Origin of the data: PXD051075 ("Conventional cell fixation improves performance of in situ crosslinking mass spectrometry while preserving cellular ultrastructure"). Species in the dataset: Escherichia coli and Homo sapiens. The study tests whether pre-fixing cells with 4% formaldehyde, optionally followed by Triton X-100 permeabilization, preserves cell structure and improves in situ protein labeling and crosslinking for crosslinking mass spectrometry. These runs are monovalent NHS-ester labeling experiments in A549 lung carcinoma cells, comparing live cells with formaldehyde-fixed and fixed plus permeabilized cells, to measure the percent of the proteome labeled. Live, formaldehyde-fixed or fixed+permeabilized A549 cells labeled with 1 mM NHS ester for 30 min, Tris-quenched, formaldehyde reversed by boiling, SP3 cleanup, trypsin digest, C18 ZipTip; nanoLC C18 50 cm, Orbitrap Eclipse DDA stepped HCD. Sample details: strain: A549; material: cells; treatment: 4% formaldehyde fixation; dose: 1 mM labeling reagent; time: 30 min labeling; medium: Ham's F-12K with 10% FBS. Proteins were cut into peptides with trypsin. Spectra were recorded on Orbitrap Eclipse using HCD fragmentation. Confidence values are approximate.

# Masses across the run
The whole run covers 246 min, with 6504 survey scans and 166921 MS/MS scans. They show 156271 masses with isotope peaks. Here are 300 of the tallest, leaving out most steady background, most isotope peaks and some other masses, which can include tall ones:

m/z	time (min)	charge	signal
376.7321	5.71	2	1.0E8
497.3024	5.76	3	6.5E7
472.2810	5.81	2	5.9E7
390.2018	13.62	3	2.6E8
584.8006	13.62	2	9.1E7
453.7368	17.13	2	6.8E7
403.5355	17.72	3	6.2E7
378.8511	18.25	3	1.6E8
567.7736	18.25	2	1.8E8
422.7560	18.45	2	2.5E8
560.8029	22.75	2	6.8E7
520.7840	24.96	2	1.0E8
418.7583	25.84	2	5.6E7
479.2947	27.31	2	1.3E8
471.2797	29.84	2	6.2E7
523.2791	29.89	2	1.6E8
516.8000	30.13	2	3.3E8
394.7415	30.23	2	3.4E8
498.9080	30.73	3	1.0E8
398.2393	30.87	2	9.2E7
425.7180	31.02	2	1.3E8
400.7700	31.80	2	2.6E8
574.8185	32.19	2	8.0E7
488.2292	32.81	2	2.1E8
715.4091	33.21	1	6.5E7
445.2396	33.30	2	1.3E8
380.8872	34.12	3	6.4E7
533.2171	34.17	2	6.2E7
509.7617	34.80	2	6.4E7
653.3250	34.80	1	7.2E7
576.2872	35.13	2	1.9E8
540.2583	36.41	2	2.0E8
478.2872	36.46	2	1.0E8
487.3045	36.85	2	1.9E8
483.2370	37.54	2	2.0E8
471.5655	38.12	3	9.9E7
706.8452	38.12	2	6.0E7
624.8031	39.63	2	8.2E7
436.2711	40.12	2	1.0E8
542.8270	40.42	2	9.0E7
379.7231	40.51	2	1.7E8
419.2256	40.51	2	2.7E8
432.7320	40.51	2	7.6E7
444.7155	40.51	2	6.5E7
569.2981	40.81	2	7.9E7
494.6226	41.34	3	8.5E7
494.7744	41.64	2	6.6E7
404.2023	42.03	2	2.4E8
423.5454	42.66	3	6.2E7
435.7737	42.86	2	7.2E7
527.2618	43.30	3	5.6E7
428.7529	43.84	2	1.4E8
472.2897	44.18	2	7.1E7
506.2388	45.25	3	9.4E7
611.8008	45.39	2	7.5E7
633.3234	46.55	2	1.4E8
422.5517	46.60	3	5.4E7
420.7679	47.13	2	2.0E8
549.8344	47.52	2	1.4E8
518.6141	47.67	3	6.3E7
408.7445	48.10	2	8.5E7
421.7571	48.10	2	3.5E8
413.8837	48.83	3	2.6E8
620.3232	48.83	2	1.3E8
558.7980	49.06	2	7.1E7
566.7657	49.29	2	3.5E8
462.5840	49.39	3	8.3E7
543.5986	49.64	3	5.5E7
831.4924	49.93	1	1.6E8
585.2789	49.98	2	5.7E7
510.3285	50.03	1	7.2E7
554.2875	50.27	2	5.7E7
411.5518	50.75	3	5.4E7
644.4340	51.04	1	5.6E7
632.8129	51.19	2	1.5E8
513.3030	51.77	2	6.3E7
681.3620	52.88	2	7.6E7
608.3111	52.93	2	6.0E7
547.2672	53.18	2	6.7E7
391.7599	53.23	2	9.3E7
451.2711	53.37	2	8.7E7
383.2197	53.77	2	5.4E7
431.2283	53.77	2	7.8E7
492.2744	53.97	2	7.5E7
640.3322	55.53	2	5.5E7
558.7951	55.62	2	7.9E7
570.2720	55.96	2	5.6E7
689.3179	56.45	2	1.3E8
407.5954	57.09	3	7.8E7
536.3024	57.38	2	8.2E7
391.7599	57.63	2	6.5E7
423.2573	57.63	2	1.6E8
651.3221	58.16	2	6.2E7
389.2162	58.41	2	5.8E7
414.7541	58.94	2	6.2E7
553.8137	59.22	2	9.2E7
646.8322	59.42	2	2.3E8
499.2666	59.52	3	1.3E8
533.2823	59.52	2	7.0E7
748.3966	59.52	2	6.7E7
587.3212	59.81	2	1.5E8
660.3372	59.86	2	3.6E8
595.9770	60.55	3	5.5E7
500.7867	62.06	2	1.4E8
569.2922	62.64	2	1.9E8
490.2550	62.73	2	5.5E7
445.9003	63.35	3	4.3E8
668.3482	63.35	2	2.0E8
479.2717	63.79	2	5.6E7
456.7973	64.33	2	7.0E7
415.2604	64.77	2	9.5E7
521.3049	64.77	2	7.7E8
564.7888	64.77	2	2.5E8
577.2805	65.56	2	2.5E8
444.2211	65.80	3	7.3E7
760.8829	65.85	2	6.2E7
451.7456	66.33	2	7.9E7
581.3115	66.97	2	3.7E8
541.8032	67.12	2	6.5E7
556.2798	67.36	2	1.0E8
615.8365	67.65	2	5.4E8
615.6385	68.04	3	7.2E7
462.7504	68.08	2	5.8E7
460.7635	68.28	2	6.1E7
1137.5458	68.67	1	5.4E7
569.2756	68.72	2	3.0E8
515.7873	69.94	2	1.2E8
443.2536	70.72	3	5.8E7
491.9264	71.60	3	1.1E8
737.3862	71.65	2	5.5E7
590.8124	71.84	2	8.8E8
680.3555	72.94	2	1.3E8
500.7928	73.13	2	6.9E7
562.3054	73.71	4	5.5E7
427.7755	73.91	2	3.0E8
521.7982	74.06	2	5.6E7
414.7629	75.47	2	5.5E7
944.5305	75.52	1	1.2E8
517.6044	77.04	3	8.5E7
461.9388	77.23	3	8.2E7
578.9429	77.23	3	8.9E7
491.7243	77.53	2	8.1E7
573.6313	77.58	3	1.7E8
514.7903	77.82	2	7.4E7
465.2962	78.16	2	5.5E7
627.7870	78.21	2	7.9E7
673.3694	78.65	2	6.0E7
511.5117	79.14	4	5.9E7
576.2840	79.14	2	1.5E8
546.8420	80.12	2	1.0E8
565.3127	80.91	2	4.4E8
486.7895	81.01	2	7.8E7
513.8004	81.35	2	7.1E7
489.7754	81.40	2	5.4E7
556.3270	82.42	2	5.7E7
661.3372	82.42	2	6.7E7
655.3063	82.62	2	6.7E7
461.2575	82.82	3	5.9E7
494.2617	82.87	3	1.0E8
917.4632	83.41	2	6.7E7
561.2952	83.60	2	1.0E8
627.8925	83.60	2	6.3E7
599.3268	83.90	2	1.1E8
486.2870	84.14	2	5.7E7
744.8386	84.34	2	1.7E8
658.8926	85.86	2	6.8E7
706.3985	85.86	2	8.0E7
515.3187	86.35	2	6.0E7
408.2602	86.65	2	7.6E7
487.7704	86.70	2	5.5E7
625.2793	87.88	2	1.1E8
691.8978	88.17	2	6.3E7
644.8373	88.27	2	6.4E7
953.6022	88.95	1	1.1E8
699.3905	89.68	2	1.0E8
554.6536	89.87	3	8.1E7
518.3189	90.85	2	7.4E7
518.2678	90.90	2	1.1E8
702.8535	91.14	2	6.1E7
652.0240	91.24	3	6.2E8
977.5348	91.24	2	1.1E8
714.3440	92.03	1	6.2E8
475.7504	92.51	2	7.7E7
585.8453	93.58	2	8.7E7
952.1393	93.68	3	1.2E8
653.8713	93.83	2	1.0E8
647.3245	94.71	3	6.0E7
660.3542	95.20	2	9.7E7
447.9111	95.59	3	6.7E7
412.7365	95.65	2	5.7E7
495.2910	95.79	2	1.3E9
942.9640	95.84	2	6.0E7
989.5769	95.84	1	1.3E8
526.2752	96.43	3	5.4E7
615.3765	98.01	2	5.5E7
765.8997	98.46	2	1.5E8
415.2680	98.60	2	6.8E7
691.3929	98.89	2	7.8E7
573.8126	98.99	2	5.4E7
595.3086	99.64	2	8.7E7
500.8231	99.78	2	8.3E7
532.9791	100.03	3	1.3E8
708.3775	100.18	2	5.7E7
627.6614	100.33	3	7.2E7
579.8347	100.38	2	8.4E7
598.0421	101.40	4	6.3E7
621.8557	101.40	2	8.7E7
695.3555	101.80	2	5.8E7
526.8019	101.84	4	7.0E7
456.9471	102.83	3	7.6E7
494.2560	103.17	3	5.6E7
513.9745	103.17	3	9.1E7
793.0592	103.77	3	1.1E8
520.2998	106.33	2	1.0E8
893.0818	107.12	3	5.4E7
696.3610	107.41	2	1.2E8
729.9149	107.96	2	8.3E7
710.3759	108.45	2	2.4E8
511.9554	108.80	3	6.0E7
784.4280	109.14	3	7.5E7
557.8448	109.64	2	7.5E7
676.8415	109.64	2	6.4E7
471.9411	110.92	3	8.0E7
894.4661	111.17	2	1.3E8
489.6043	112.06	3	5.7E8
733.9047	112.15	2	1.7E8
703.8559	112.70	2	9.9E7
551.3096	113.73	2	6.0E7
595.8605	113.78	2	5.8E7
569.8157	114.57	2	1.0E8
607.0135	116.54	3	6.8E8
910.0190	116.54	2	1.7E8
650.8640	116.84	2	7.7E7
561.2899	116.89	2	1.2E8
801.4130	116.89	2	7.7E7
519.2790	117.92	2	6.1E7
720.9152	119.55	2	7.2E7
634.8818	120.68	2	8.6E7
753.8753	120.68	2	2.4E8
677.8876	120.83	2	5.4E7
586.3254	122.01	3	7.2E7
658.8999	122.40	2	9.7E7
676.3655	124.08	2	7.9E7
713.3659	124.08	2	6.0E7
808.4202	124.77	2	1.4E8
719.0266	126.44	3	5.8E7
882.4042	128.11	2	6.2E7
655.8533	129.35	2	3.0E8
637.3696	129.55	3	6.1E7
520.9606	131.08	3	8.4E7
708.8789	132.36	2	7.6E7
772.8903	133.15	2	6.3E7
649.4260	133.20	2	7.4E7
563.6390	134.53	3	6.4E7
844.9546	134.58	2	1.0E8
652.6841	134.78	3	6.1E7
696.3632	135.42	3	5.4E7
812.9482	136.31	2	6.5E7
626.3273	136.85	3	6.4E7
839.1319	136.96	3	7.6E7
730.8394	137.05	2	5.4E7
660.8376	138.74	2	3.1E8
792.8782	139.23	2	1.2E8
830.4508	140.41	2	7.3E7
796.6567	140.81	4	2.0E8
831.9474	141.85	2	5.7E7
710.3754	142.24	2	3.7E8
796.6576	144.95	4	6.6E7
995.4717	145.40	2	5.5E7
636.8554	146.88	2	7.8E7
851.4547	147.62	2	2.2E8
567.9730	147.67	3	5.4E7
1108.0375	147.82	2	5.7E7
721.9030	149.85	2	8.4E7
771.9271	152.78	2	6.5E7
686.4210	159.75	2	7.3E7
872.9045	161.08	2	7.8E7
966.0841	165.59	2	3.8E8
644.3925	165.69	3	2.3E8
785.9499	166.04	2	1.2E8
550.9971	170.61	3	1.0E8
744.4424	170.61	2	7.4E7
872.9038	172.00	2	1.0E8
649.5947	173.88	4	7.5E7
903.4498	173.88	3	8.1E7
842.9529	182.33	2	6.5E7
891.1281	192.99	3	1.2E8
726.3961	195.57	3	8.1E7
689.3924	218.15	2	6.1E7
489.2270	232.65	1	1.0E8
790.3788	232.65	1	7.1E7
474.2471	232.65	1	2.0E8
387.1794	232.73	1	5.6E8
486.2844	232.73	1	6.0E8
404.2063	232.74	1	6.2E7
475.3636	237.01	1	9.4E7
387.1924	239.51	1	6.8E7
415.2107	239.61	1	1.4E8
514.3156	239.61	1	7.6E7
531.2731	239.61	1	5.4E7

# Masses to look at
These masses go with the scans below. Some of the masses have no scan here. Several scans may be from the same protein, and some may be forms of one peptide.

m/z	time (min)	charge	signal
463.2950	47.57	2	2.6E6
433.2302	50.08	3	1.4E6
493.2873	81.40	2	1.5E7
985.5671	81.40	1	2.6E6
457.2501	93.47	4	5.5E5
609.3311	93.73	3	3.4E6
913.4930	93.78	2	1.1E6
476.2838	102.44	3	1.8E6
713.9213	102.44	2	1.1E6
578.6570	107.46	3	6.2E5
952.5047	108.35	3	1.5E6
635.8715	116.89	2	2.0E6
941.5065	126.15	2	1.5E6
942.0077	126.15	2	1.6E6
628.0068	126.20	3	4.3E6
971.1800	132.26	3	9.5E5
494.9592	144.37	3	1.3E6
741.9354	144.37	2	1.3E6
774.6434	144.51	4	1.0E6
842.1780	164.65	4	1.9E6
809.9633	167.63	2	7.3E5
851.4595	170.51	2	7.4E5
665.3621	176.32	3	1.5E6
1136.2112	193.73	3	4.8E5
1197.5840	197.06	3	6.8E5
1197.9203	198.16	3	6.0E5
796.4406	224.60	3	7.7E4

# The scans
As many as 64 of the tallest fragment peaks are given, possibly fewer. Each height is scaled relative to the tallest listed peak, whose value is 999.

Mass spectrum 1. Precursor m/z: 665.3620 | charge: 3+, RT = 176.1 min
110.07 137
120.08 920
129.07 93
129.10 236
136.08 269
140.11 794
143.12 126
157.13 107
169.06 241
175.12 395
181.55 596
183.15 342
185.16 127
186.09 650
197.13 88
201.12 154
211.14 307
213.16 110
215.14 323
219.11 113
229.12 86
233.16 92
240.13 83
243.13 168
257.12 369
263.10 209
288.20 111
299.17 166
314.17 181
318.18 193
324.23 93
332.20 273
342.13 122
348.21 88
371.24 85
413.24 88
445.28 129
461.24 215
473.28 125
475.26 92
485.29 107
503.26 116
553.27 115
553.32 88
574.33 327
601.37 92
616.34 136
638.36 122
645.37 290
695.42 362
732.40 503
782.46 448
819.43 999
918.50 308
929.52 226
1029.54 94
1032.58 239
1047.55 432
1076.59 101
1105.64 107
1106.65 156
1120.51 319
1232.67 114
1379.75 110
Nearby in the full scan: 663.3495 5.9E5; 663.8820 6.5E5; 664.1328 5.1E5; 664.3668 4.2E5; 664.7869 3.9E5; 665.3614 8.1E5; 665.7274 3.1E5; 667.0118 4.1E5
Annotated peaks:
175.12 → y1
288.20 → y2
473.28 → y4
574.33 → y5
645.37 → y6
732.40 → y7
819.43 → y8
918.50 → y9
1047.55 → y10
186.09 → b2
257.12 → b3
503.26 → b5
616.34 → b6
1076.59 → b9
1029.54 → y10-H2O
169.06 → b2-NH3
929.52 → b8-H2O
475.26 → a5
185.16 → internal-VI-CO
201.12 → internal-EV-CO
213.16 → internal-VI
219.11 → internal-AF
229.12 → internal-EV
299.17 → internal-NAL
314.17 → internal-K(prop)E
318.18 → internal-AFV
332.20 → internal-FK(prop)
413.24 → internal-K(prop)EV
445.28 → internal-IFK(prop)
461.24 → internal-FK(prop)E
120.08 → imm F
Assignment: GQAFVIFK(prop)EVSSATNALR
Estimated probability: 90%
Other candidates: none in contention

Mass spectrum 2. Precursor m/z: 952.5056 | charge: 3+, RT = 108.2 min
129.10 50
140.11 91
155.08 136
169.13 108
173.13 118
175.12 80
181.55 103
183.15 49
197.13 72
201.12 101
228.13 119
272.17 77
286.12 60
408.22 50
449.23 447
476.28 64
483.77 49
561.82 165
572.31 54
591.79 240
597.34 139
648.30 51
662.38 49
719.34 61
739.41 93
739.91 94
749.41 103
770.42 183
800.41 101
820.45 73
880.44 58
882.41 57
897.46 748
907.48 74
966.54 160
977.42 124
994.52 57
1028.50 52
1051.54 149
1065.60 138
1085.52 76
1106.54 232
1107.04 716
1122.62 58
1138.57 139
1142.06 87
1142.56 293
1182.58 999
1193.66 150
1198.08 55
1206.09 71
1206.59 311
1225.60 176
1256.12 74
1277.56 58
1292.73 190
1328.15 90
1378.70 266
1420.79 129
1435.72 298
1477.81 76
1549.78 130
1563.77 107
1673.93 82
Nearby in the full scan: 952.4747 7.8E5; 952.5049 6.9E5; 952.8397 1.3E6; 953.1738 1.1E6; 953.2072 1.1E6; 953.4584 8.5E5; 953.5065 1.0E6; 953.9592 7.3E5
Annotated peaks:
175.12 → y1
272.17 → y2
572.31 → y5
800.41 → y7
897.46 → y8
449.23 → y8(2+)
1028.50 → y9
1085.52 → y10
1182.58 → y11
591.79 → y11(2+)
1378.70 → y13
1435.72 → y14
1563.77 → y15
770.42 → b9
966.54 → b11
483.77 → b11(2+)
1065.60 → b12
1122.62 → b13
561.82 → b13(2+)
1193.66 → b14
597.34 → b14(2+)
1292.73 → b15
1420.79 → b16
1477.81 → b17
739.41 → b17(2+)
1673.93 → b19
880.44 → y8-NH3
155.08 → internal-GP
169.13 → internal-PV-CO
197.13 → internal-PV
228.13 → internal-VQ
286.12 → internal-PGM
739.91 → b17(2+)+i
Assignment: KAVQGGGATPVVGAVQGPVPGMPPMTQAPR
Estimated probability: 99%
Other candidates: none in contention

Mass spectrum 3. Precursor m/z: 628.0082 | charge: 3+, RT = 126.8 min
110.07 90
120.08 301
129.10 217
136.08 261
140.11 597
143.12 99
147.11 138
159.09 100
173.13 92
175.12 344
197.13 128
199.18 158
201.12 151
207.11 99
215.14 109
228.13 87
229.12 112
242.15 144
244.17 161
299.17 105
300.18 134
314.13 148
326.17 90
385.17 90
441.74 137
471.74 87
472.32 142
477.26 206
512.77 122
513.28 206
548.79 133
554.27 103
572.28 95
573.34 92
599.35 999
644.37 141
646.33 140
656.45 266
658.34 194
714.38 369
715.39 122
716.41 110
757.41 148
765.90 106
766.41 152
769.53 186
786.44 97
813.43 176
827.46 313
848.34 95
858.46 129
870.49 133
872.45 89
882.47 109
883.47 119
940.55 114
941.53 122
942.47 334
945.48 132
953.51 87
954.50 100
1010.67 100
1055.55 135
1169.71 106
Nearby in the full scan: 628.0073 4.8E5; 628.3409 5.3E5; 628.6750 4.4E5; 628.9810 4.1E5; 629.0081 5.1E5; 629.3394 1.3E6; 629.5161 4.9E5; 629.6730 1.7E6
Annotated peaks:
175.12 → y1
599.35 → y5
300.18 → y5(2+)
714.38 → y6
827.46 → y7
940.55 → y8
572.28 → b5
813.43 → b7
942.47 → b8
471.74 → b8(2+)
1055.55 → b9
554.27 → b5-H2O
326.17 → internal-IDP
110.07 → imm H
136.08 → imm Y
Assignment: GHYTIGK(prop)EIIDPVLDR
Estimated probability: 40%
Other candidates: none in contention

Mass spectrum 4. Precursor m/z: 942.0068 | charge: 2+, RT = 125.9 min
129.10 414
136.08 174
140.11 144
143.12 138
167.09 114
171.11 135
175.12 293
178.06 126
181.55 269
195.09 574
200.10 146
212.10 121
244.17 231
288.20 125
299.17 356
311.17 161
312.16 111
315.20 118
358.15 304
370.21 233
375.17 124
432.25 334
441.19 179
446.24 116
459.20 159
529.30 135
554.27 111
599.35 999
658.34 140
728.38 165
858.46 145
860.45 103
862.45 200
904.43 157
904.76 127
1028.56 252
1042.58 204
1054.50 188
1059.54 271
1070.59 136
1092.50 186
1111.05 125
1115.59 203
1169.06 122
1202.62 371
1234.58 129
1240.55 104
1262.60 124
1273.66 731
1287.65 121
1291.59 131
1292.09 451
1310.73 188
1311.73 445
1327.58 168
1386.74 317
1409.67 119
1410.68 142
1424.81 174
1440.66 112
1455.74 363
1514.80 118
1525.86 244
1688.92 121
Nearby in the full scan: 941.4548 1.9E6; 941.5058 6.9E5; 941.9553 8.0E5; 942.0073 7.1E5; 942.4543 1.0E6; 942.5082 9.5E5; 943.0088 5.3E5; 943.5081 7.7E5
Annotated peaks:
175.12 → y1
599.35 → y5
1311.73 → y11
1424.81 → y12
1525.86 → y13
1688.92 → y14
195.09 → b2
358.15 → b3
459.20 → b4
441.19 → b4-H2O
554.27 → b5-H2O
167.09 → a2
312.16 → internal-DPV
136.08 → imm Y
Assignment: GHYTIGK(cam)EIIDPVLDR
Estimated probability: 30%
Other candidates: none in contention

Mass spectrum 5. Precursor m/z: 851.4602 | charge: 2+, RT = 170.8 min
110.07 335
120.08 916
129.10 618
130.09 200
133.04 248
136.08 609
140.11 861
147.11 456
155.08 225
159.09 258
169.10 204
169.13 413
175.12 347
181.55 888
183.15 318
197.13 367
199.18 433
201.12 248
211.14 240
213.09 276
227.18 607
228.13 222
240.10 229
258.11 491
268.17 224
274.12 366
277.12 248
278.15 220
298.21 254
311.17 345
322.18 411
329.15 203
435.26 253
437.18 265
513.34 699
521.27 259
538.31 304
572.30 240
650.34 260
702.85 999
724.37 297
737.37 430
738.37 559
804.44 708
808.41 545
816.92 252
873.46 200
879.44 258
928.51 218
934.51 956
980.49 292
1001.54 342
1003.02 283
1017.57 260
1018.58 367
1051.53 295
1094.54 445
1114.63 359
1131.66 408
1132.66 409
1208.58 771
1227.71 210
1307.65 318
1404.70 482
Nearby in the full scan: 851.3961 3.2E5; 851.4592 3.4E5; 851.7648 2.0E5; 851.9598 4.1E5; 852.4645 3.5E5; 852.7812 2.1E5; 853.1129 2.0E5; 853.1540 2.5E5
Annotated peaks:
147.11 → y1
278.15 → y2
538.31 → y4
724.37 → y6
934.51 → y8
1094.54 → y9
1208.58 → y10
1307.65 → y11
1404.70 → y12
702.85 → y12(2+)
738.37 → y13(2+)
227.18 → b2
298.21 → b3
129.10 → y1-H2O
130.09 → y1-NH3
199.18 → a2
268.17 → internal-APV
311.17 → internal-PVN
120.08 → imm F
133.04 → imm C(cam)
Assignment: LLAPVNC(cam)PIADFLMK
Estimated probability: 99%
Other candidates: none in contention
Likely co-fragmented peptide: LC(cam)YVALDFEQEMATAASSSSLEK [z=3] - b2 274.12, b3 437.18, y6 650.34, y7 737.37, y8 808.41, y9 879.44, y10 980.49, y11 1051.53

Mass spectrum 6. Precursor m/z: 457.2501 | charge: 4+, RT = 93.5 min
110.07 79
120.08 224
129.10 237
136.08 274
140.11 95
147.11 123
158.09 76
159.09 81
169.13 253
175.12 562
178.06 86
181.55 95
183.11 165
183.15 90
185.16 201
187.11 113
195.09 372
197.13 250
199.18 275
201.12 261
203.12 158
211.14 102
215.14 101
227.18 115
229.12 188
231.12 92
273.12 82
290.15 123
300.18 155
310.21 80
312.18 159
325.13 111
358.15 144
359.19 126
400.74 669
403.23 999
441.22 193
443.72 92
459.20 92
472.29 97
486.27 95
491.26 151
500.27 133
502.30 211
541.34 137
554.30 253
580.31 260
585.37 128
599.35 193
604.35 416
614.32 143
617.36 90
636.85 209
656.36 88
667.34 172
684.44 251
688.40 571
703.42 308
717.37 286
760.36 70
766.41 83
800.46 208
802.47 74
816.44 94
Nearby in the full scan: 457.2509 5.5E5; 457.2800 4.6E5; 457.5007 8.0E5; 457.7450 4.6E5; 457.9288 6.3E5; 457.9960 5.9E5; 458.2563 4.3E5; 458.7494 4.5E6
Annotated peaks:
175.12 → y1
290.15 → y2
403.23 → y3
502.30 → y4
599.35 → y5
300.18 → y5(2+)
195.09 → b2
358.15 → b3
459.20 → b4
443.72 → b8(2+)
500.27 → b9(2+)
614.32 → b11(2+)
158.09 → y1-NH3
273.12 → y2-NH3
491.26 → b9-H2O(2+)
310.21 → internal-PVL
110.07 → imm H
136.08 → imm Y
Assignment: GHYTIGKEIIDPVLDR
Estimated probability: 99%
Other candidates: none in contention

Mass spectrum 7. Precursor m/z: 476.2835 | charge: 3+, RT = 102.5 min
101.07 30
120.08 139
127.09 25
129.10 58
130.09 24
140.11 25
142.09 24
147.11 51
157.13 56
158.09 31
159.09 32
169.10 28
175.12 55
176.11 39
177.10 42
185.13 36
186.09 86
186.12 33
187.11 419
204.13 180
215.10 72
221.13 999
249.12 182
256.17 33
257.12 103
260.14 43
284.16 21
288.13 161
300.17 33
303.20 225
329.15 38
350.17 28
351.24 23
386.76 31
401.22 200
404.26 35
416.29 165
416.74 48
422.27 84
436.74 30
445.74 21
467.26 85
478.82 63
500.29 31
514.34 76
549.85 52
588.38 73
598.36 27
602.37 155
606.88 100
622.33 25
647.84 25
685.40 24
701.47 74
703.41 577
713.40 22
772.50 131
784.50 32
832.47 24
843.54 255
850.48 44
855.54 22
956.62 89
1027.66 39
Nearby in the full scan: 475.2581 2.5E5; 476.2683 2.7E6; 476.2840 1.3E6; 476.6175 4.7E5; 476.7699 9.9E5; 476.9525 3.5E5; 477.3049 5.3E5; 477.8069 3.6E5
Annotated peaks:
175.12 → y1
404.26 → y3
588.38 → y4
701.47 → y5
351.24 → y5(2+)
772.50 → y6
386.76 → y6(2+)
843.54 → y7
422.27 → y7(2+)
956.62 → y8
478.82 → y8(2+)
1027.66 → y9
514.34 → y9(2+)
549.85 → y10(2+)
606.88 → y11(2+)
215.10 → b2
329.15 → b3
158.09 → y1-NH3
598.36 → y11-NH3(2+)
187.11 → a2
256.17 → internal-AAI
257.12 → internal-NAA
Assignment: DVNAAIAAIK(prop)TKR
Estimated probability: 85%
Other candidates: none in contention

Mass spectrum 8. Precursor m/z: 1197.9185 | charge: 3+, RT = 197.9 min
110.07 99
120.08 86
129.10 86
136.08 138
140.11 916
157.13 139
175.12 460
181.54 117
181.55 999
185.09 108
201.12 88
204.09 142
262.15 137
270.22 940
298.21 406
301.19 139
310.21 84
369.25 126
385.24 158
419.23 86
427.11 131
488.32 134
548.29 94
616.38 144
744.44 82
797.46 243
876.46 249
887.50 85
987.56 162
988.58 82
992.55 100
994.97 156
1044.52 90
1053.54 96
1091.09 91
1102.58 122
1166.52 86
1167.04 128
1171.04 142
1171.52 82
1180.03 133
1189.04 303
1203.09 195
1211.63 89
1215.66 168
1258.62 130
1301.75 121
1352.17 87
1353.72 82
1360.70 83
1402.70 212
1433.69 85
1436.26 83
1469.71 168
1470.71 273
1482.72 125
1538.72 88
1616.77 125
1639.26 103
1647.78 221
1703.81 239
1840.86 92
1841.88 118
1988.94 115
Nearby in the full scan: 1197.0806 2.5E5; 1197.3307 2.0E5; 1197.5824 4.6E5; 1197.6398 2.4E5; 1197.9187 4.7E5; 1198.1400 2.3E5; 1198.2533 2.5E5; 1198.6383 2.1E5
Annotated peaks:
175.12 → y1
548.29 → y4
1053.54 → y9
1469.71 → y15
1616.77 → y16
1703.81 → y17
1840.86 → y18
1352.17 → y26(2+)
1402.70 → y27(2+)
1482.72 → y28(2+)
1647.78 → y31(2+)
298.21 → b2
385.24 → b3
1258.62 → y24-NH3(2+)
1639.26 → y31-NH3(2+)
1171.52 → b10-NH3
157.13 → a1
270.22 → a2
110.07 → imm H
120.08 → imm F
1470.71 → y15+i
Assignment: K(prop)LSDQC(cam)TGLQ(deam)GFLVFHSFGGGTGSGFTSLLMER
Estimated probability: 20%
Other candidates: K(prop)LSDQC(cam)TGLQGFLVFHSFGGGTGSGFTSLLMER picked at isotope +1 (confidence 15%)

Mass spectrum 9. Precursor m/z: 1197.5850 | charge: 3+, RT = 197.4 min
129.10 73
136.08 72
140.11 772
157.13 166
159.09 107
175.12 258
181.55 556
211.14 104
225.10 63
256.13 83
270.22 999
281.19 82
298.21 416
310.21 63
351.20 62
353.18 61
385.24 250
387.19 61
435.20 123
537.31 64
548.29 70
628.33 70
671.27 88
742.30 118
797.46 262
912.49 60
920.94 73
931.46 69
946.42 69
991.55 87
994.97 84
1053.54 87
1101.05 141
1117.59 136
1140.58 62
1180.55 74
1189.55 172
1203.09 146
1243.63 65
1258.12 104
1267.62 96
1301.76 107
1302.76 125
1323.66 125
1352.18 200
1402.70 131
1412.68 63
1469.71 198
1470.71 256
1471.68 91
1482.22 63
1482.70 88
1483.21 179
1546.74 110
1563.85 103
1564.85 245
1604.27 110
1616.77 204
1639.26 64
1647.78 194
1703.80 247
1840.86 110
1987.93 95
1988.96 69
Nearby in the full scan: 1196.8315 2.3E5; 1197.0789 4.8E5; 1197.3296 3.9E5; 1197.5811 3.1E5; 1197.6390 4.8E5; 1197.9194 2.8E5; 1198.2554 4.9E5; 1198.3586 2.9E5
Annotated peaks:
175.12 → y1
435.20 → y3
548.29 → y4
1053.54 → y9
1140.58 → y10
1412.68 → y14
1469.71 → y15
1616.77 → y16
1703.80 → y17
1840.86 → y18
920.94 → y18(2+)
1987.93 → y19
1482.22 → y28(2+)
298.21 → b2
385.24 → b3
628.33 → b5
946.42 → b8
1258.12 → y24-NH3(2+)
281.19 → b2-NH3
157.13 → a1
270.22 → a2
1470.71 → y15+i
Assignment: K(prop)LSDQC(cam)TGLQGFLVFHSFGGGTGSGFTSLLMER
Estimated probability: 40%
Other candidates: none in contention

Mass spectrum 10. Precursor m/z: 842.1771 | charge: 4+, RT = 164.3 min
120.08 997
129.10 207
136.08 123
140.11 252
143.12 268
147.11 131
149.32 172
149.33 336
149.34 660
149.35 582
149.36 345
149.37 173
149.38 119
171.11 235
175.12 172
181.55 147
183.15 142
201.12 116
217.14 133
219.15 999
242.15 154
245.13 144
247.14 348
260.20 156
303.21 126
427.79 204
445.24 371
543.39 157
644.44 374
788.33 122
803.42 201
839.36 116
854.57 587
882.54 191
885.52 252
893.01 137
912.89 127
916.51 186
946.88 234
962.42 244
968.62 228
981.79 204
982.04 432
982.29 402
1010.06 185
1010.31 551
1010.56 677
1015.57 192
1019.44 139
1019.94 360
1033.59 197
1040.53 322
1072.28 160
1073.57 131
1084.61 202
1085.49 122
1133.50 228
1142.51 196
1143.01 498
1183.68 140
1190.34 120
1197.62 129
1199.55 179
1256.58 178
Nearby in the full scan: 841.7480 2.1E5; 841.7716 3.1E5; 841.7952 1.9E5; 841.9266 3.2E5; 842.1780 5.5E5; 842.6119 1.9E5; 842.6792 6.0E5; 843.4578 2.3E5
Annotated peaks: none
Assignment: no peptide assigned

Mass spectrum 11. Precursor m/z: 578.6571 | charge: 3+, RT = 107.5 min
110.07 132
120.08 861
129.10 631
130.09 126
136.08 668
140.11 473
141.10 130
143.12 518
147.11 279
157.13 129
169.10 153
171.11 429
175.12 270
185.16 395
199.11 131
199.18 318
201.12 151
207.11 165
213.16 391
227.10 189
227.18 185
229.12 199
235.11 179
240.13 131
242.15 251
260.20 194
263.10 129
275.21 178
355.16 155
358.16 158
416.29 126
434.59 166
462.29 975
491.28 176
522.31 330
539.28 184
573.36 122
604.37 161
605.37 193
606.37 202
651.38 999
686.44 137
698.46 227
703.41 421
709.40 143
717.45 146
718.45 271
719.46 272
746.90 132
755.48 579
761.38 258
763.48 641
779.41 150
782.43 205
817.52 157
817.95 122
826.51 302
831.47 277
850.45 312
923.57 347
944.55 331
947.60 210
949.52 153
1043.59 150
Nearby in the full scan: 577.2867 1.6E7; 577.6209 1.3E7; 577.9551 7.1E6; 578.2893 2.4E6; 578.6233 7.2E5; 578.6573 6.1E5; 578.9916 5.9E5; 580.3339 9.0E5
Annotated peaks:
147.11 → y1
260.20 → y2
416.29 → y4
763.48 → y7
947.60 → y8
651.38 → y11(2+)
782.43 → y13(2+)
817.95 → y14(2+)
171.11 → b2
129.10 → y1-H2O
130.09 → y1-NH3
143.12 → a2
355.16 → internal-PEQ
539.28 → internal-PEQK(prop)
110.07 → imm H
120.08 → imm F
Assignment: VAFDPEQK(prop)PLHGVLK
Estimated probability: 90%
Other candidates: none in contention

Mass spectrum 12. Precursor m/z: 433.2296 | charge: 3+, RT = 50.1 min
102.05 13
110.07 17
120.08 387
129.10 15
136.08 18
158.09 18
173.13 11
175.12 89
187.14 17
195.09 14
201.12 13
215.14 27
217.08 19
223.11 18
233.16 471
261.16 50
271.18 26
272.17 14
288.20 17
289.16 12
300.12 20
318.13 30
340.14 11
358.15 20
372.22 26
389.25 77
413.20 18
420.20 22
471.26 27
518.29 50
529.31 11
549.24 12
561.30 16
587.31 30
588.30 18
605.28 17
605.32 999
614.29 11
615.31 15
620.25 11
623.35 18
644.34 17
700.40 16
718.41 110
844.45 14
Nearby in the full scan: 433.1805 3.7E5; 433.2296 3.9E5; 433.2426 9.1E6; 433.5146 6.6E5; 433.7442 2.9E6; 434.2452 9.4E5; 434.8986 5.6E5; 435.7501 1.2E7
Annotated peaks:
175.12 → y1
272.17 → y2
529.31 → y4
644.34 → y5
844.45 → y7
471.26 → y8(2+)
158.09 → y1-NH3
102.05 → imm E
Assignment: QDLPSLDEKPR
Estimated probability: 90%
Other candidates: none in contention

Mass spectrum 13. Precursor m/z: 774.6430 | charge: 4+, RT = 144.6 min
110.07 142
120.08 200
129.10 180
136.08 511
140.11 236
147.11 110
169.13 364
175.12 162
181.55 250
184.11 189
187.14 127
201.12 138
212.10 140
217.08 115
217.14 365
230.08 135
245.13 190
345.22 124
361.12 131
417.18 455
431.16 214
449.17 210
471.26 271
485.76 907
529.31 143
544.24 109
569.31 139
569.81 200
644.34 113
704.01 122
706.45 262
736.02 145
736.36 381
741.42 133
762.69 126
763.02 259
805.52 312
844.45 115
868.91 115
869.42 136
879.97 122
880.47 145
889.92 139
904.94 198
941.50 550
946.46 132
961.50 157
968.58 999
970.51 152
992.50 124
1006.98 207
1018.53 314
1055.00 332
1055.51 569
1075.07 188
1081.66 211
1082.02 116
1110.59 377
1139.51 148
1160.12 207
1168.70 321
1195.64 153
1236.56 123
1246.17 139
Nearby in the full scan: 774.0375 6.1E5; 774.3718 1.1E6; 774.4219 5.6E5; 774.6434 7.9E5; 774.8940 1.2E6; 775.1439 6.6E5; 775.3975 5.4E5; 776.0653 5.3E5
Relative to scan 12, the neutral mass is about 1797.88 Da heavier. The peaks in common include scan 12's y1, y4, y5, y7 and y8(2+).
Annotated peaks:
175.12 → y1
529.31 → y4
644.34 → y5
844.45 → y7
941.50 → y8
471.26 → y8(2+)
879.97 → y15(2+)
961.50 → y16(2+)
1018.53 → y17(2+)
1075.07 → y18(2+)
1110.59 → y19(2+)
1160.12 → y20(2+)
1195.64 → y21(2+)
1246.17 → y22(2+)
245.13 → b2
217.14 → a2
361.12 → internal-MND
136.08 → imm Y
880.47 → y15(2+)+i
Assignment: LMNDMTAVALNYGIYKQDLPSLDEKPR
Estimated probability: 99%
Other candidates: none in contention

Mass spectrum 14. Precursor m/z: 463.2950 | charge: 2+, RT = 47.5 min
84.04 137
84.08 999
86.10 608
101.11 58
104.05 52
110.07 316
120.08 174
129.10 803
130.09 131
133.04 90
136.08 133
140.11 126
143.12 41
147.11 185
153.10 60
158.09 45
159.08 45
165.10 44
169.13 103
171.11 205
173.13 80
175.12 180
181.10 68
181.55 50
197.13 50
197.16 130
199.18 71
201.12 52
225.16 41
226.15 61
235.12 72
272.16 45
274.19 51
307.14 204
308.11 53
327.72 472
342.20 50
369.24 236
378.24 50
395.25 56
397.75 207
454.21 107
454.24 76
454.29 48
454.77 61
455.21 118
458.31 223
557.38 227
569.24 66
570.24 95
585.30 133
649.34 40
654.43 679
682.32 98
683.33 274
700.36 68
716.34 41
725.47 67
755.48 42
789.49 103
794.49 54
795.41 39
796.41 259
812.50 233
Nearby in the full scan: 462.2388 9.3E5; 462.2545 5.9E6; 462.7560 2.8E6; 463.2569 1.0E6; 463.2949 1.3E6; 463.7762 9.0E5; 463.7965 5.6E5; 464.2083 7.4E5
Annotated peaks:
175.12 → y1
274.19 → y2
458.31 → y3
557.38 → y4
654.43 → y5
327.72 → y5(2+)
755.48 → y6
378.24 → y6(2+)
812.50 → y7
171.11 → b2
272.16 → b3
158.09 → y1-NH3
369.24 → y6-H2O(2+)
794.49 → y7-H2O
397.75 → y7-H2O(2+)
153.10 → b2-H2O
143.12 → a2
454.29 → precursor-H2O(2+)
86.10 → imm L/I
Assignment: IGTPVK(prop)VR
Estimated probability: 90%
Other candidates: none in contention

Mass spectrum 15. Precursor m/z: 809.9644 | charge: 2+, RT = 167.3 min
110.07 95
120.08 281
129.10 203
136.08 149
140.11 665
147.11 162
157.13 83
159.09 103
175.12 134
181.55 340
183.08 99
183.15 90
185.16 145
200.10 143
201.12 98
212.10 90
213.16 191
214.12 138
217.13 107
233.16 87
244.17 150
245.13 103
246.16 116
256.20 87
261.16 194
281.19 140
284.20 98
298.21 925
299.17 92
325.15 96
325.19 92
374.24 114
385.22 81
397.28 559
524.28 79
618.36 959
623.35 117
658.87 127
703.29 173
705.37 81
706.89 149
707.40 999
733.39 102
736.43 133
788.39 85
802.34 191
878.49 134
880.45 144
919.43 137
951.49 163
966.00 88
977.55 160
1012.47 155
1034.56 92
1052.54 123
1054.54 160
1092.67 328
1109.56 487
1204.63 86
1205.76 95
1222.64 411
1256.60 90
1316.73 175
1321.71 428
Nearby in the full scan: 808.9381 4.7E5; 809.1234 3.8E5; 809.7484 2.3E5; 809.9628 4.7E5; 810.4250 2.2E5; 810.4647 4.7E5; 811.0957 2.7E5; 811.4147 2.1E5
Annotated peaks:
147.11 → y1
261.16 → y3
374.24 → y4
618.36 → y6
733.39 → y7
880.45 → y8
951.49 → y9
1052.54 → y10
1109.56 → y11
1222.64 → y12
1321.71 → y13
298.21 → b2
397.28 → b3
623.35 → b11(2+)
129.10 → y1-H2O
1204.63 → y12-H2O
281.19 → b2-NH3
185.16 → internal-VL-CO
213.16 → internal-VL
217.13 → internal-PF-CO
245.13 → internal-PF
256.20 → internal-K(prop)V-CO
284.20 → internal-K(prop)V
120.08 → imm F
Assignment: LK(prop)VLGTAFDPFLGGK
Estimated probability: 90%
Other candidates: none in contention

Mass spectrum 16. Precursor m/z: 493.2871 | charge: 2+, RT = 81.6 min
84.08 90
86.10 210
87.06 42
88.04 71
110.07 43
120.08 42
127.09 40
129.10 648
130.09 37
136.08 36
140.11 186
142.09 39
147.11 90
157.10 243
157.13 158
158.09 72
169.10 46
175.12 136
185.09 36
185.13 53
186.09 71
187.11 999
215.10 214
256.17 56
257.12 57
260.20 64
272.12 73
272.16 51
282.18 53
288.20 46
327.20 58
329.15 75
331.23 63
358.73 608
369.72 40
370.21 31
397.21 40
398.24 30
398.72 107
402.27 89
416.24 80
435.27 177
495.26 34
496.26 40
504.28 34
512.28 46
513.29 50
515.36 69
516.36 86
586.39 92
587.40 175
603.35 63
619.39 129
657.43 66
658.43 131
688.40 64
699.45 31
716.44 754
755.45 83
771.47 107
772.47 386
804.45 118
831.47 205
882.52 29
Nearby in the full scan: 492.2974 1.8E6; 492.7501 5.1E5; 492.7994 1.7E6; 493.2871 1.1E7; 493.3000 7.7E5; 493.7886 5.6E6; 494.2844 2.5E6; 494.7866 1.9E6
Relative to scan 7, the neutral mass is about 441.27 Da lighter. The peaks in common include that scan's b2 and b3. Moved by the same mass: that scan's y4 to 147.11 (y1 here), y5 to 260.20 (y2 here), y6 to 331.23 (y3 here), y7 to 402.27 (y4 here), y8 to 515.36 (y5 here).
Annotated peaks:
147.11 → y1
260.20 → y2
331.23 → y3
402.27 → y4
515.36 → y5
586.39 → y6
657.43 → y7
771.47 → y8
215.10 → b2
329.15 → b3
129.10 → y1-H2O
130.09 → y1-NH3
88.04 → a1
187.11 → a2
256.17 → internal-AAI
257.12 → internal-NAA
327.20 → internal-AAIA
370.21 → internal-NAAI
84.08 → imm K-NH3
86.10 → imm L/I
87.06 → imm N
Assignment: DVNAAIAAIK
Estimated probability: 99%
Other candidates: none in contention

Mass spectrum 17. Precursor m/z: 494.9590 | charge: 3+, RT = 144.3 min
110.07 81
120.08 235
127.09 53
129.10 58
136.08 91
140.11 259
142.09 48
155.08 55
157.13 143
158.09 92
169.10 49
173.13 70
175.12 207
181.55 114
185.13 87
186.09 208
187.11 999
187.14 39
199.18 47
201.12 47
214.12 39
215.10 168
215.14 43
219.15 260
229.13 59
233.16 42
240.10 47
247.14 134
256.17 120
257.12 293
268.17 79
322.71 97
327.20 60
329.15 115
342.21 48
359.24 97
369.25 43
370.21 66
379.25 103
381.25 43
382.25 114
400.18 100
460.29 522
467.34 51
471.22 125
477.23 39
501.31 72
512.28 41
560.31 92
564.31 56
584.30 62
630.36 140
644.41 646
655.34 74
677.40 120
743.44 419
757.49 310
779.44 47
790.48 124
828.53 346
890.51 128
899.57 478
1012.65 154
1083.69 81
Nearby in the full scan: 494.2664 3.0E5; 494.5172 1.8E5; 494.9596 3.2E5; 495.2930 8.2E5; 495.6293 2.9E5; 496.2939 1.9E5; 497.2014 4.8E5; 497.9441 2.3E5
Relative to scan 7, this peptide measures about 56.03 Da heavier. Shared peaks include scan 7's b2, b3 and y1. Moved by the same mass, divided by the ion's charge: that scan's y3 to 460.29, y4 to 644.41, y5 to 757.49, y5(2+) to 379.25, y6 to 828.53.
Annotated peaks:
175.12 → y1
359.24 → y2
460.29 → y3
644.41 → y4
322.71 → y4(2+)
757.49 → y5
379.25 → y5(2+)
828.53 → y6
899.57 → y7
1012.65 → y8
1083.69 → y9
215.10 → b2
329.15 → b3
400.18 → b4
471.22 → b5
584.30 → b6
655.34 → b7
158.09 → y1-NH3
342.21 → y2-NH3
187.11 → a2
157.13 → internal-AI-CO
185.13 → internal-AI
186.09 → internal-NA
214.12 → internal-VN
256.17 → internal-AAI
257.12 → internal-NAA
327.20 → internal-AAIA
369.25 → internal-AIK(prop)
370.21 → internal-NAAI
Assignment: DVNAAIAAIK(prop)TK(prop)R
Estimated probability: 90%
Other candidates: none in contention

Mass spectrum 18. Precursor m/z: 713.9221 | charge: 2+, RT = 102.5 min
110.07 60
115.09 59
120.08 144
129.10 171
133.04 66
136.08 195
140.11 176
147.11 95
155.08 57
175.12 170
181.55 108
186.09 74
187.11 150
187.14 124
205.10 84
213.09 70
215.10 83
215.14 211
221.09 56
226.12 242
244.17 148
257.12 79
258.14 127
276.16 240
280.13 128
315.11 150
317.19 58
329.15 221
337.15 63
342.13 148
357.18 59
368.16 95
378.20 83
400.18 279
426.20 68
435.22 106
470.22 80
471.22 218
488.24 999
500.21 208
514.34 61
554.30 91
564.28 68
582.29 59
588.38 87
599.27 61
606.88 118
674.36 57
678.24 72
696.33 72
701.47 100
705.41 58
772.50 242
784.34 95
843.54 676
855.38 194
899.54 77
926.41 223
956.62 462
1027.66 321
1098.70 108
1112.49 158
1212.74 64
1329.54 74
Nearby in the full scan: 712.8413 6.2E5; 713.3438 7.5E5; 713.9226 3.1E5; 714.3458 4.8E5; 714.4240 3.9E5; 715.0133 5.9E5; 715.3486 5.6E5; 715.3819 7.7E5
Annotated peaks:
175.12 → y1
588.38 → y4
701.47 → y5
772.50 → y6
843.54 → y7
956.62 → y8
1027.66 → y9
514.34 → y9(2+)
1098.70 → y10
1212.74 → y11
606.88 → y11(2+)
215.10 → b2
329.15 → b3
400.18 → b4
471.22 → b5
187.11 → a2
705.41 → precursor-NH3(2+)
257.12 → internal-NAA
Assignment: DVNAAIAAIKTK(prop)R
Estimated probability: 50%
Other candidates: DVNAAIAAIK(prop)TKR (confidence 40%)

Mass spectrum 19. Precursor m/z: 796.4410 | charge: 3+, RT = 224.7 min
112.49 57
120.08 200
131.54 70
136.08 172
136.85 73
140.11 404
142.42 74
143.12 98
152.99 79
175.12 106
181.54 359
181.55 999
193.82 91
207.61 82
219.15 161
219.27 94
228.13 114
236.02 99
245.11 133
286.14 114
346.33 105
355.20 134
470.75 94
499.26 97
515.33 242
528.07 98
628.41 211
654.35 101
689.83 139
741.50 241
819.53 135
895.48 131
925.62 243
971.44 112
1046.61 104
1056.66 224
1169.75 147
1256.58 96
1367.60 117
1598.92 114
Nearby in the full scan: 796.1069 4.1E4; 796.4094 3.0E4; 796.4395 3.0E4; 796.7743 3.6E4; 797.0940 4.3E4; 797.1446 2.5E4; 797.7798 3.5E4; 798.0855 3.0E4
Annotated peaks:
175.12 → y1
515.33 → y4
628.41 → y5
741.50 → y6
925.62 → y7
1056.66 → y8
1169.75 → y9
219.15 → a2
120.08 → imm F
Assignment: FVGTDPASDEVVLMK(prop)ILQVLR picked at isotope +1
Estimated probability: 40%
Other candidates: none in contention

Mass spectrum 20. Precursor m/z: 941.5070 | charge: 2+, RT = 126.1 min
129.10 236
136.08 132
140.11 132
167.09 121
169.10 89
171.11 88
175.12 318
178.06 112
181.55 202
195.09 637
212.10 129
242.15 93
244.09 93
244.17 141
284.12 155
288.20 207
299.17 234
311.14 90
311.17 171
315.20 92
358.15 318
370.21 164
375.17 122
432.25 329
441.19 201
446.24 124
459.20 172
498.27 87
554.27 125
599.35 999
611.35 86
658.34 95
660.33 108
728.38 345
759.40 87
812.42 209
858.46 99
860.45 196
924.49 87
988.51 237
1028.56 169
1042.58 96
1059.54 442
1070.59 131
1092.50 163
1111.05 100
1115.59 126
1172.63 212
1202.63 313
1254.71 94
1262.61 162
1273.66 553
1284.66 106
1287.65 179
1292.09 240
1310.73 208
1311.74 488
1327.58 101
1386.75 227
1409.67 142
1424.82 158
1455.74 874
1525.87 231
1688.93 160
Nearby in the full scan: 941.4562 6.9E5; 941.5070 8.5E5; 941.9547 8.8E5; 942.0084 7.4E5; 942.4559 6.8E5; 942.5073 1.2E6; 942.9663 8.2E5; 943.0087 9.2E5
Annotated peaks:
175.12 → y1
599.35 → y5
1310.73 → y11
195.09 → b2
358.15 → b3
459.20 → b4
441.19 → b4-H2O
554.27 → b5-H2O
167.09 → a2
136.08 → imm Y
Assignment: GHYTIGK(prop)EIIDPVLDR
Estimated probability: 40%
Other candidates: none in contention

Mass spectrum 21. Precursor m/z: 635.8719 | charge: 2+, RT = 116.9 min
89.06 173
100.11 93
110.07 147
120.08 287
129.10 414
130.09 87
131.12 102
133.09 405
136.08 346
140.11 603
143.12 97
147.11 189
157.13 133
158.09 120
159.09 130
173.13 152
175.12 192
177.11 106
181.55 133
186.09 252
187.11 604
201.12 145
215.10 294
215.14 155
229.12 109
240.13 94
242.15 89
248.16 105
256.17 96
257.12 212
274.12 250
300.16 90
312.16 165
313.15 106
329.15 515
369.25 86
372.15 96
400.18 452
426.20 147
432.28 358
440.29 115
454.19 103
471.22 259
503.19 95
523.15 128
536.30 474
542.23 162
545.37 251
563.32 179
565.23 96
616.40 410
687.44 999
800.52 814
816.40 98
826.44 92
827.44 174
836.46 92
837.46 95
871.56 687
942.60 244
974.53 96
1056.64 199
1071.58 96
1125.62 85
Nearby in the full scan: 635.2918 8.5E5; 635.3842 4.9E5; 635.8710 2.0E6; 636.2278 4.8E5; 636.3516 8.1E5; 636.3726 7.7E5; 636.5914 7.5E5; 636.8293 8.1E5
Relative to scan 7, this peptide measures about 156.10 Da lighter. The peaks in common include that scan's b2 and b3. Moved by the same mass: that scan's y3 to 248.16 (y2 here), y4 to 432.28 (y3 here), y5 to 545.37 (y4 here), y6 to 616.40 (y5 here), y7 to 687.44 (y6 here).
Annotated peaks:
147.11 → y1
248.16 → y2
432.28 → y3
545.37 → y4
616.40 → y5
687.44 → y6
800.52 → y7
871.56 → y8
942.60 → y9
1056.64 → y10
215.10 → b2
329.15 → b3
400.18 → b4
471.22 → b5
129.10 → y1-H2O
130.09 → y1-NH3
454.19 → b5-NH3
187.11 → a2
158.09 → internal-NA-CO
186.09 → internal-NA
256.17 → internal-AAI
257.12 → internal-NAA
369.25 → internal-AIK(prop)
440.29 → internal-AAIK(prop)
Assignment: DVNAAIAAIK(prop)TK
Estimated probability: 90%
Other candidates: none in contention

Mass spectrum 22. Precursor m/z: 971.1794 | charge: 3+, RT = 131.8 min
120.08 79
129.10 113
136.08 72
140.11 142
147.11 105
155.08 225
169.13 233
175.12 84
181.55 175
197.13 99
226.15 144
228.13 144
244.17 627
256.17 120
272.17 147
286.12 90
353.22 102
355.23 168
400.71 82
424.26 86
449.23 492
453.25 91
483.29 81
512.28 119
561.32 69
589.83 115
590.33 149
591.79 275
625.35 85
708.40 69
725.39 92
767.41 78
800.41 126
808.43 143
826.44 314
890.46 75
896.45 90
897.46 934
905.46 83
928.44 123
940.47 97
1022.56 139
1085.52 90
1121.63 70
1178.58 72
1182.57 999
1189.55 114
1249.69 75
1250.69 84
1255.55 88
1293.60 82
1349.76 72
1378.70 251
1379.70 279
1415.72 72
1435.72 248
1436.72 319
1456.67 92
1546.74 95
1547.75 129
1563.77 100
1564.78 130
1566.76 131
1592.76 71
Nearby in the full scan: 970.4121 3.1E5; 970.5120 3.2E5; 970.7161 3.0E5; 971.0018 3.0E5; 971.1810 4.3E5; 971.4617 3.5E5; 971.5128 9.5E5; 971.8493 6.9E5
Compared with scan 2, this peptide measures about 56.02 Da heavier. Recurring here: that scan's y8, y8(2+), y10, y11, y11(2+), y13, y14 and y15. Moved by the same mass, divided by the ion's charge: scan 2's b9 to 826.44, b11 to 1022.56, b12 to 1121.63, b13(2+) to 589.83, b14 to 1249.69.
Annotated peaks:
175.12 → y1
272.17 → y2
800.41 → y7
400.71 → y7(2+)
897.46 → y8
449.23 → y8(2+)
1085.52 → y10
1182.57 → y11
591.79 → y11(2+)
1378.70 → y13
1435.72 → y14
1563.77 → y15
256.17 → b2
355.23 → b3
483.29 → b4
725.39 → b8
826.44 → b9
1022.56 → b11
1121.63 → b12
561.32 → b12(2+)
589.83 → b13(2+)
1249.69 → b14
625.35 → b14(2+)
1546.74 → y15-NH3
808.43 → b9-H2O
453.25 → b10-H2O(2+)
155.08 → internal-GP
169.13 → internal-PV-CO
197.13 → internal-PV
228.13 → internal-VQ
286.12 → internal-PGM
353.22 → internal-PVVG
424.26 → internal-PVVGA
590.33 → b13(2+)+i
1250.69 → b14+i
1379.70 → y13+i
1436.72 → y14+i
1547.75 → y15-NH3+i
1564.78 → y15+i
Assignment: K(prop)AVQGGGATPVVGAVQGPVPGMPPMTQAPR
Estimated probability: 65%
Other candidates: (prop)-KAVQGGGATPVVGAVQGPVPGMPPMTQAPR (confidence 15%)

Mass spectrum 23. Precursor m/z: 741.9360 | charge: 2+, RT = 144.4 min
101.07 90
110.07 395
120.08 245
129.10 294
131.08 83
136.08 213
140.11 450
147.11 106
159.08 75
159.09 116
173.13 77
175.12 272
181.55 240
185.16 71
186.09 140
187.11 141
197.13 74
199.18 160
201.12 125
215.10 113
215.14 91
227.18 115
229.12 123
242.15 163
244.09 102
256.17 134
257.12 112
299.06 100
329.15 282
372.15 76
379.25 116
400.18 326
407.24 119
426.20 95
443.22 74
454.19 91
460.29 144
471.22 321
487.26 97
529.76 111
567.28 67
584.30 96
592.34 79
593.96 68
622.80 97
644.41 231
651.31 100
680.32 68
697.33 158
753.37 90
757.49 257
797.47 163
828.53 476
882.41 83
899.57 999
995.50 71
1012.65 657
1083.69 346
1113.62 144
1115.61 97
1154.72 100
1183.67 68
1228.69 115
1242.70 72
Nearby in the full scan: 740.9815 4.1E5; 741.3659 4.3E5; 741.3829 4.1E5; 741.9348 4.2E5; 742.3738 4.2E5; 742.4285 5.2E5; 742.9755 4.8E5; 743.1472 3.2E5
The same neutral mass as scan 17, in a different charge state and at about the same time. The peaks in common include scan 17's y1, y3, y4, y5, y6, y7, y8 and y9.
Annotated peaks:
175.12 → y1
460.29 → y3
644.41 → y4
757.49 → y5
828.53 → y6
899.57 → y7
1012.65 → y8
1083.69 → y9
1154.72 → y10
215.10 → b2
329.15 → b3
400.18 → b4
471.22 → b5
584.30 → b6
454.19 → b5-NH3
567.28 → b6-NH3
187.11 → a2
443.22 → a5
186.09 → internal-NA
256.17 → internal-AAI
257.12 → internal-NAA
Assignment: DVNAAIAAIK(prop)TK(prop)R
Estimated probability: 90%
Other candidates: none in contention

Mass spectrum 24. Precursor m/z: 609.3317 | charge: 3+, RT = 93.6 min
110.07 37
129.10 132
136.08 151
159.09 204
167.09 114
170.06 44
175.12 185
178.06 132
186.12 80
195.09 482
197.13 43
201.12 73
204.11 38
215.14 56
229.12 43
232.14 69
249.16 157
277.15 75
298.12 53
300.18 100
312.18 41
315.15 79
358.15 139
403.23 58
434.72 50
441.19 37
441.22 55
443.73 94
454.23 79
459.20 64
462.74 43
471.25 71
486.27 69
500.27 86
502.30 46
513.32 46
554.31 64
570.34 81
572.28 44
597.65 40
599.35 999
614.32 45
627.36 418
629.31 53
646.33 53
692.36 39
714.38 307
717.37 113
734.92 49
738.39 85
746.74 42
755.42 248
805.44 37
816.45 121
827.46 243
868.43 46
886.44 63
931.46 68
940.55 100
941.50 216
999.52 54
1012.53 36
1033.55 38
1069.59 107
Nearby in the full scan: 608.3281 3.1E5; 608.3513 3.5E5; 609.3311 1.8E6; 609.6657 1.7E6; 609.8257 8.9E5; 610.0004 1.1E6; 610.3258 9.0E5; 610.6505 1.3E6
Same neutral mass as scan 6, in a different charge state and at about the same time. The peaks in common include that scan's b8(2+), b9(2+), b11(2+), y1, y3, y4, y5 and y5(2+).
Annotated peaks:
175.12 → y1
403.23 → y3
502.30 → y4
599.35 → y5
300.18 → y5(2+)
714.38 → y6
827.46 → y7
940.55 → y8
1069.59 → y9
734.92 → y13(2+)
816.45 → y14(2+)
195.09 → b2
358.15 → b3
459.20 → b4
572.28 → b5
629.31 → b6
886.44 → b8
443.73 → b8(2+)
999.52 → b9
500.27 → b9(2+)
614.32 → b11(2+)
441.19 → b4-H2O
868.43 → b8-H2O
434.72 → b8-H2O(2+)
167.09 → a2
186.12 → internal-GK
197.13 → internal-PV
201.12 → internal-ID-CO
215.14 → internal-TI
229.12 → internal-ID
110.07 → imm H
136.08 → imm Y
Assignment: GHYTIGKEIIDPVLDR
Estimated probability: 99%
Other candidates: none in contention
Likely co-fragmented peptide: LYWQGGPALGR [z=2] - y2 232.14, b2 277.15, y5 513.32, y6 570.34, y7 627.36, y8 755.42, y9 941.50

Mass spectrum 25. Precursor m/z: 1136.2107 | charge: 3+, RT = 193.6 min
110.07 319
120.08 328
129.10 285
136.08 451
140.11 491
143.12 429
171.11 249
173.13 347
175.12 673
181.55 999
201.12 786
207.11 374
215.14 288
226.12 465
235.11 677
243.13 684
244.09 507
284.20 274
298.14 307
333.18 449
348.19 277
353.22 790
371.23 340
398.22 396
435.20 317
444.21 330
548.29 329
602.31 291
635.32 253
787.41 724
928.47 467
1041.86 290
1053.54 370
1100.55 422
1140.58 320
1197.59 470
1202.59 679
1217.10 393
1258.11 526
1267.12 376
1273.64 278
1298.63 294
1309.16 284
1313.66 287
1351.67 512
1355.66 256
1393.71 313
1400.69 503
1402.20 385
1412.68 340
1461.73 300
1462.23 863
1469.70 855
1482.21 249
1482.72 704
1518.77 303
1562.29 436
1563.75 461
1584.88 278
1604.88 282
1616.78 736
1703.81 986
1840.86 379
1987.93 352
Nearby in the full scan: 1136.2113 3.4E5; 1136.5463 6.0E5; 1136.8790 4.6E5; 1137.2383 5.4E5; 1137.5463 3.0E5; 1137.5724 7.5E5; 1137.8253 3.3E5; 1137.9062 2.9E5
Annotated peaks:
175.12 → y1
435.20 → y3
548.29 → y4
1053.54 → y9
1140.58 → y10
1197.59 → y11
1298.63 → y12
1355.66 → y13
1412.68 → y14
1469.70 → y15
1616.78 → y16
1840.86 → y18
1987.93 → y19
1100.55 → y21(2+)
1202.59 → y23(2+)
1351.67 → y26(2+)
1402.20 → y27(2+)
1482.21 → y28(2+)
201.12 → b2
444.21 → b4
1703.81 → b15
1258.11 → y24-NH3(2+)
298.14 → b3-H2O
173.13 → a2
143.12 → internal-GL-CO
171.11 → internal-GL
207.11 → internal-SF-CO
235.11 → internal-SF
244.09 → internal-DQ
110.07 → imm H
120.08 → imm F
1482.72 → y28(2+)+i
Assignment: LSDQC(cam)TGLQGFLVFHSFGGGTGSGFTSLLMER
Estimated probability: 98%
Other candidates: none in contention

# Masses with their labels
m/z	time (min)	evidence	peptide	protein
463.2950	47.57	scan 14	IGTPVK(prop)VR	HSPH1
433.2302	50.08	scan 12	QDLPSLDEKPR	HSPH1
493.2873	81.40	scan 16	DVNAAIAAIK	TUBA4A
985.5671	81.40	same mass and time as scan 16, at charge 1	DVNAAIAAIK	TUBA4A
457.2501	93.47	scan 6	GHYTIGKEIIDPVLDR	TUBA4A
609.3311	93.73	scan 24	GHYTIGKEIIDPVLDR	TUBA4A
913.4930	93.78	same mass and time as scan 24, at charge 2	GHYTIGKEIIDPVLDR	TUBA4A
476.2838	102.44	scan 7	DVNAAIAAIK(prop)TKR	TUBA4A
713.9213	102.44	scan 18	DVNAAIAAIKTK(prop)R (site uncertain)	TUBA4A
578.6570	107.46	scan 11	VAFDPEQK(prop)PLHGVLK	RRP1B
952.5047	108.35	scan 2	KAVQGGGATPVVGAVQGPVPGMPPMTQAPR	SNRPA
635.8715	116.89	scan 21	DVNAAIAAIK(prop)TK	TUBA4A
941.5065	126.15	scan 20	GHYTIGK(prop)EIIDPVLDR (only a guess)	TUBA4A, if the peptide is right
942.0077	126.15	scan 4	GHYTIGK(cam)EIIDPVLDR (only a guess)	TUBA4A, if the peptide is right
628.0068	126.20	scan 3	GHYTIGK(prop)EIIDPVLDR (only a guess)	TUBA4A, if the peptide is right
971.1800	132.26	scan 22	K(prop)AVQGGGATPVVGAVQGPVPGMPPMTQAPR (site uncertain)	SNRPA
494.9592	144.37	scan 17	DVNAAIAAIK(prop)TK(prop)R	TUBA4A
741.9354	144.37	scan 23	DVNAAIAAIK(prop)TK(prop)R	TUBA4A
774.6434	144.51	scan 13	LMNDMTAVALNYGIYKQDLPSLDEKPR	HSPH1
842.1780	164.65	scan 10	not assigned	-
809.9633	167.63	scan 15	LK(prop)VLGTAFDPFLGGK	HSPH1
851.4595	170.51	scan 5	LLAPVNC(cam)PIADFLMK	YTHDC2
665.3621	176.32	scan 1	GQAFVIFK(prop)EVSSATNALR	SNRPA
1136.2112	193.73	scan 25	LSDQC(cam)TGLQGFLVFHSFGGGTGSGFTSLLMER	TUBA4A
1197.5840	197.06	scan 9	K(prop)LSDQC(cam)TGLQGFLVFHSFGGGTGSGFTSLLMER (only a guess)	TUBA4A, if the peptide is right
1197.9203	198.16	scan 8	K(prop)LSDQC(cam)TGLQ(deam)GFLVFHSFGGGTGSGFTSLLMER (only a guess)	TUBA4A, if the peptide is right
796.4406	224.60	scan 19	FVGTDPASDEVVLMK(prop)ILQVLR picked at isotope +1 (only a guess)	GBF1, if the peptide is right

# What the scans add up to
- Scans 1, 2 and 22: 2 peptides of U1 small nuclear ribonucleoprotein A (SNRPA, P09012). These scans cover residues 53-70 and 123-152 of its 282 residues.
- Scans 6, 7, 16, 17, 18, 21, 23, 24 and 25: 5 peptides of Tubulin alpha-4A chain (TUBA4A, P68366). These scans cover residues 106-121, 125-156 and 327-339 of its 448 residues. Scans 3, 4, 8, 9 and 20 may belong here too.
- Scans 12, 13, 14 and 15: 4 peptides of Heat shock protein 105 kDa (HSPH1, Q92598). These scans cover residues 170-196, 220-234 and 698-705 of its 858 residues.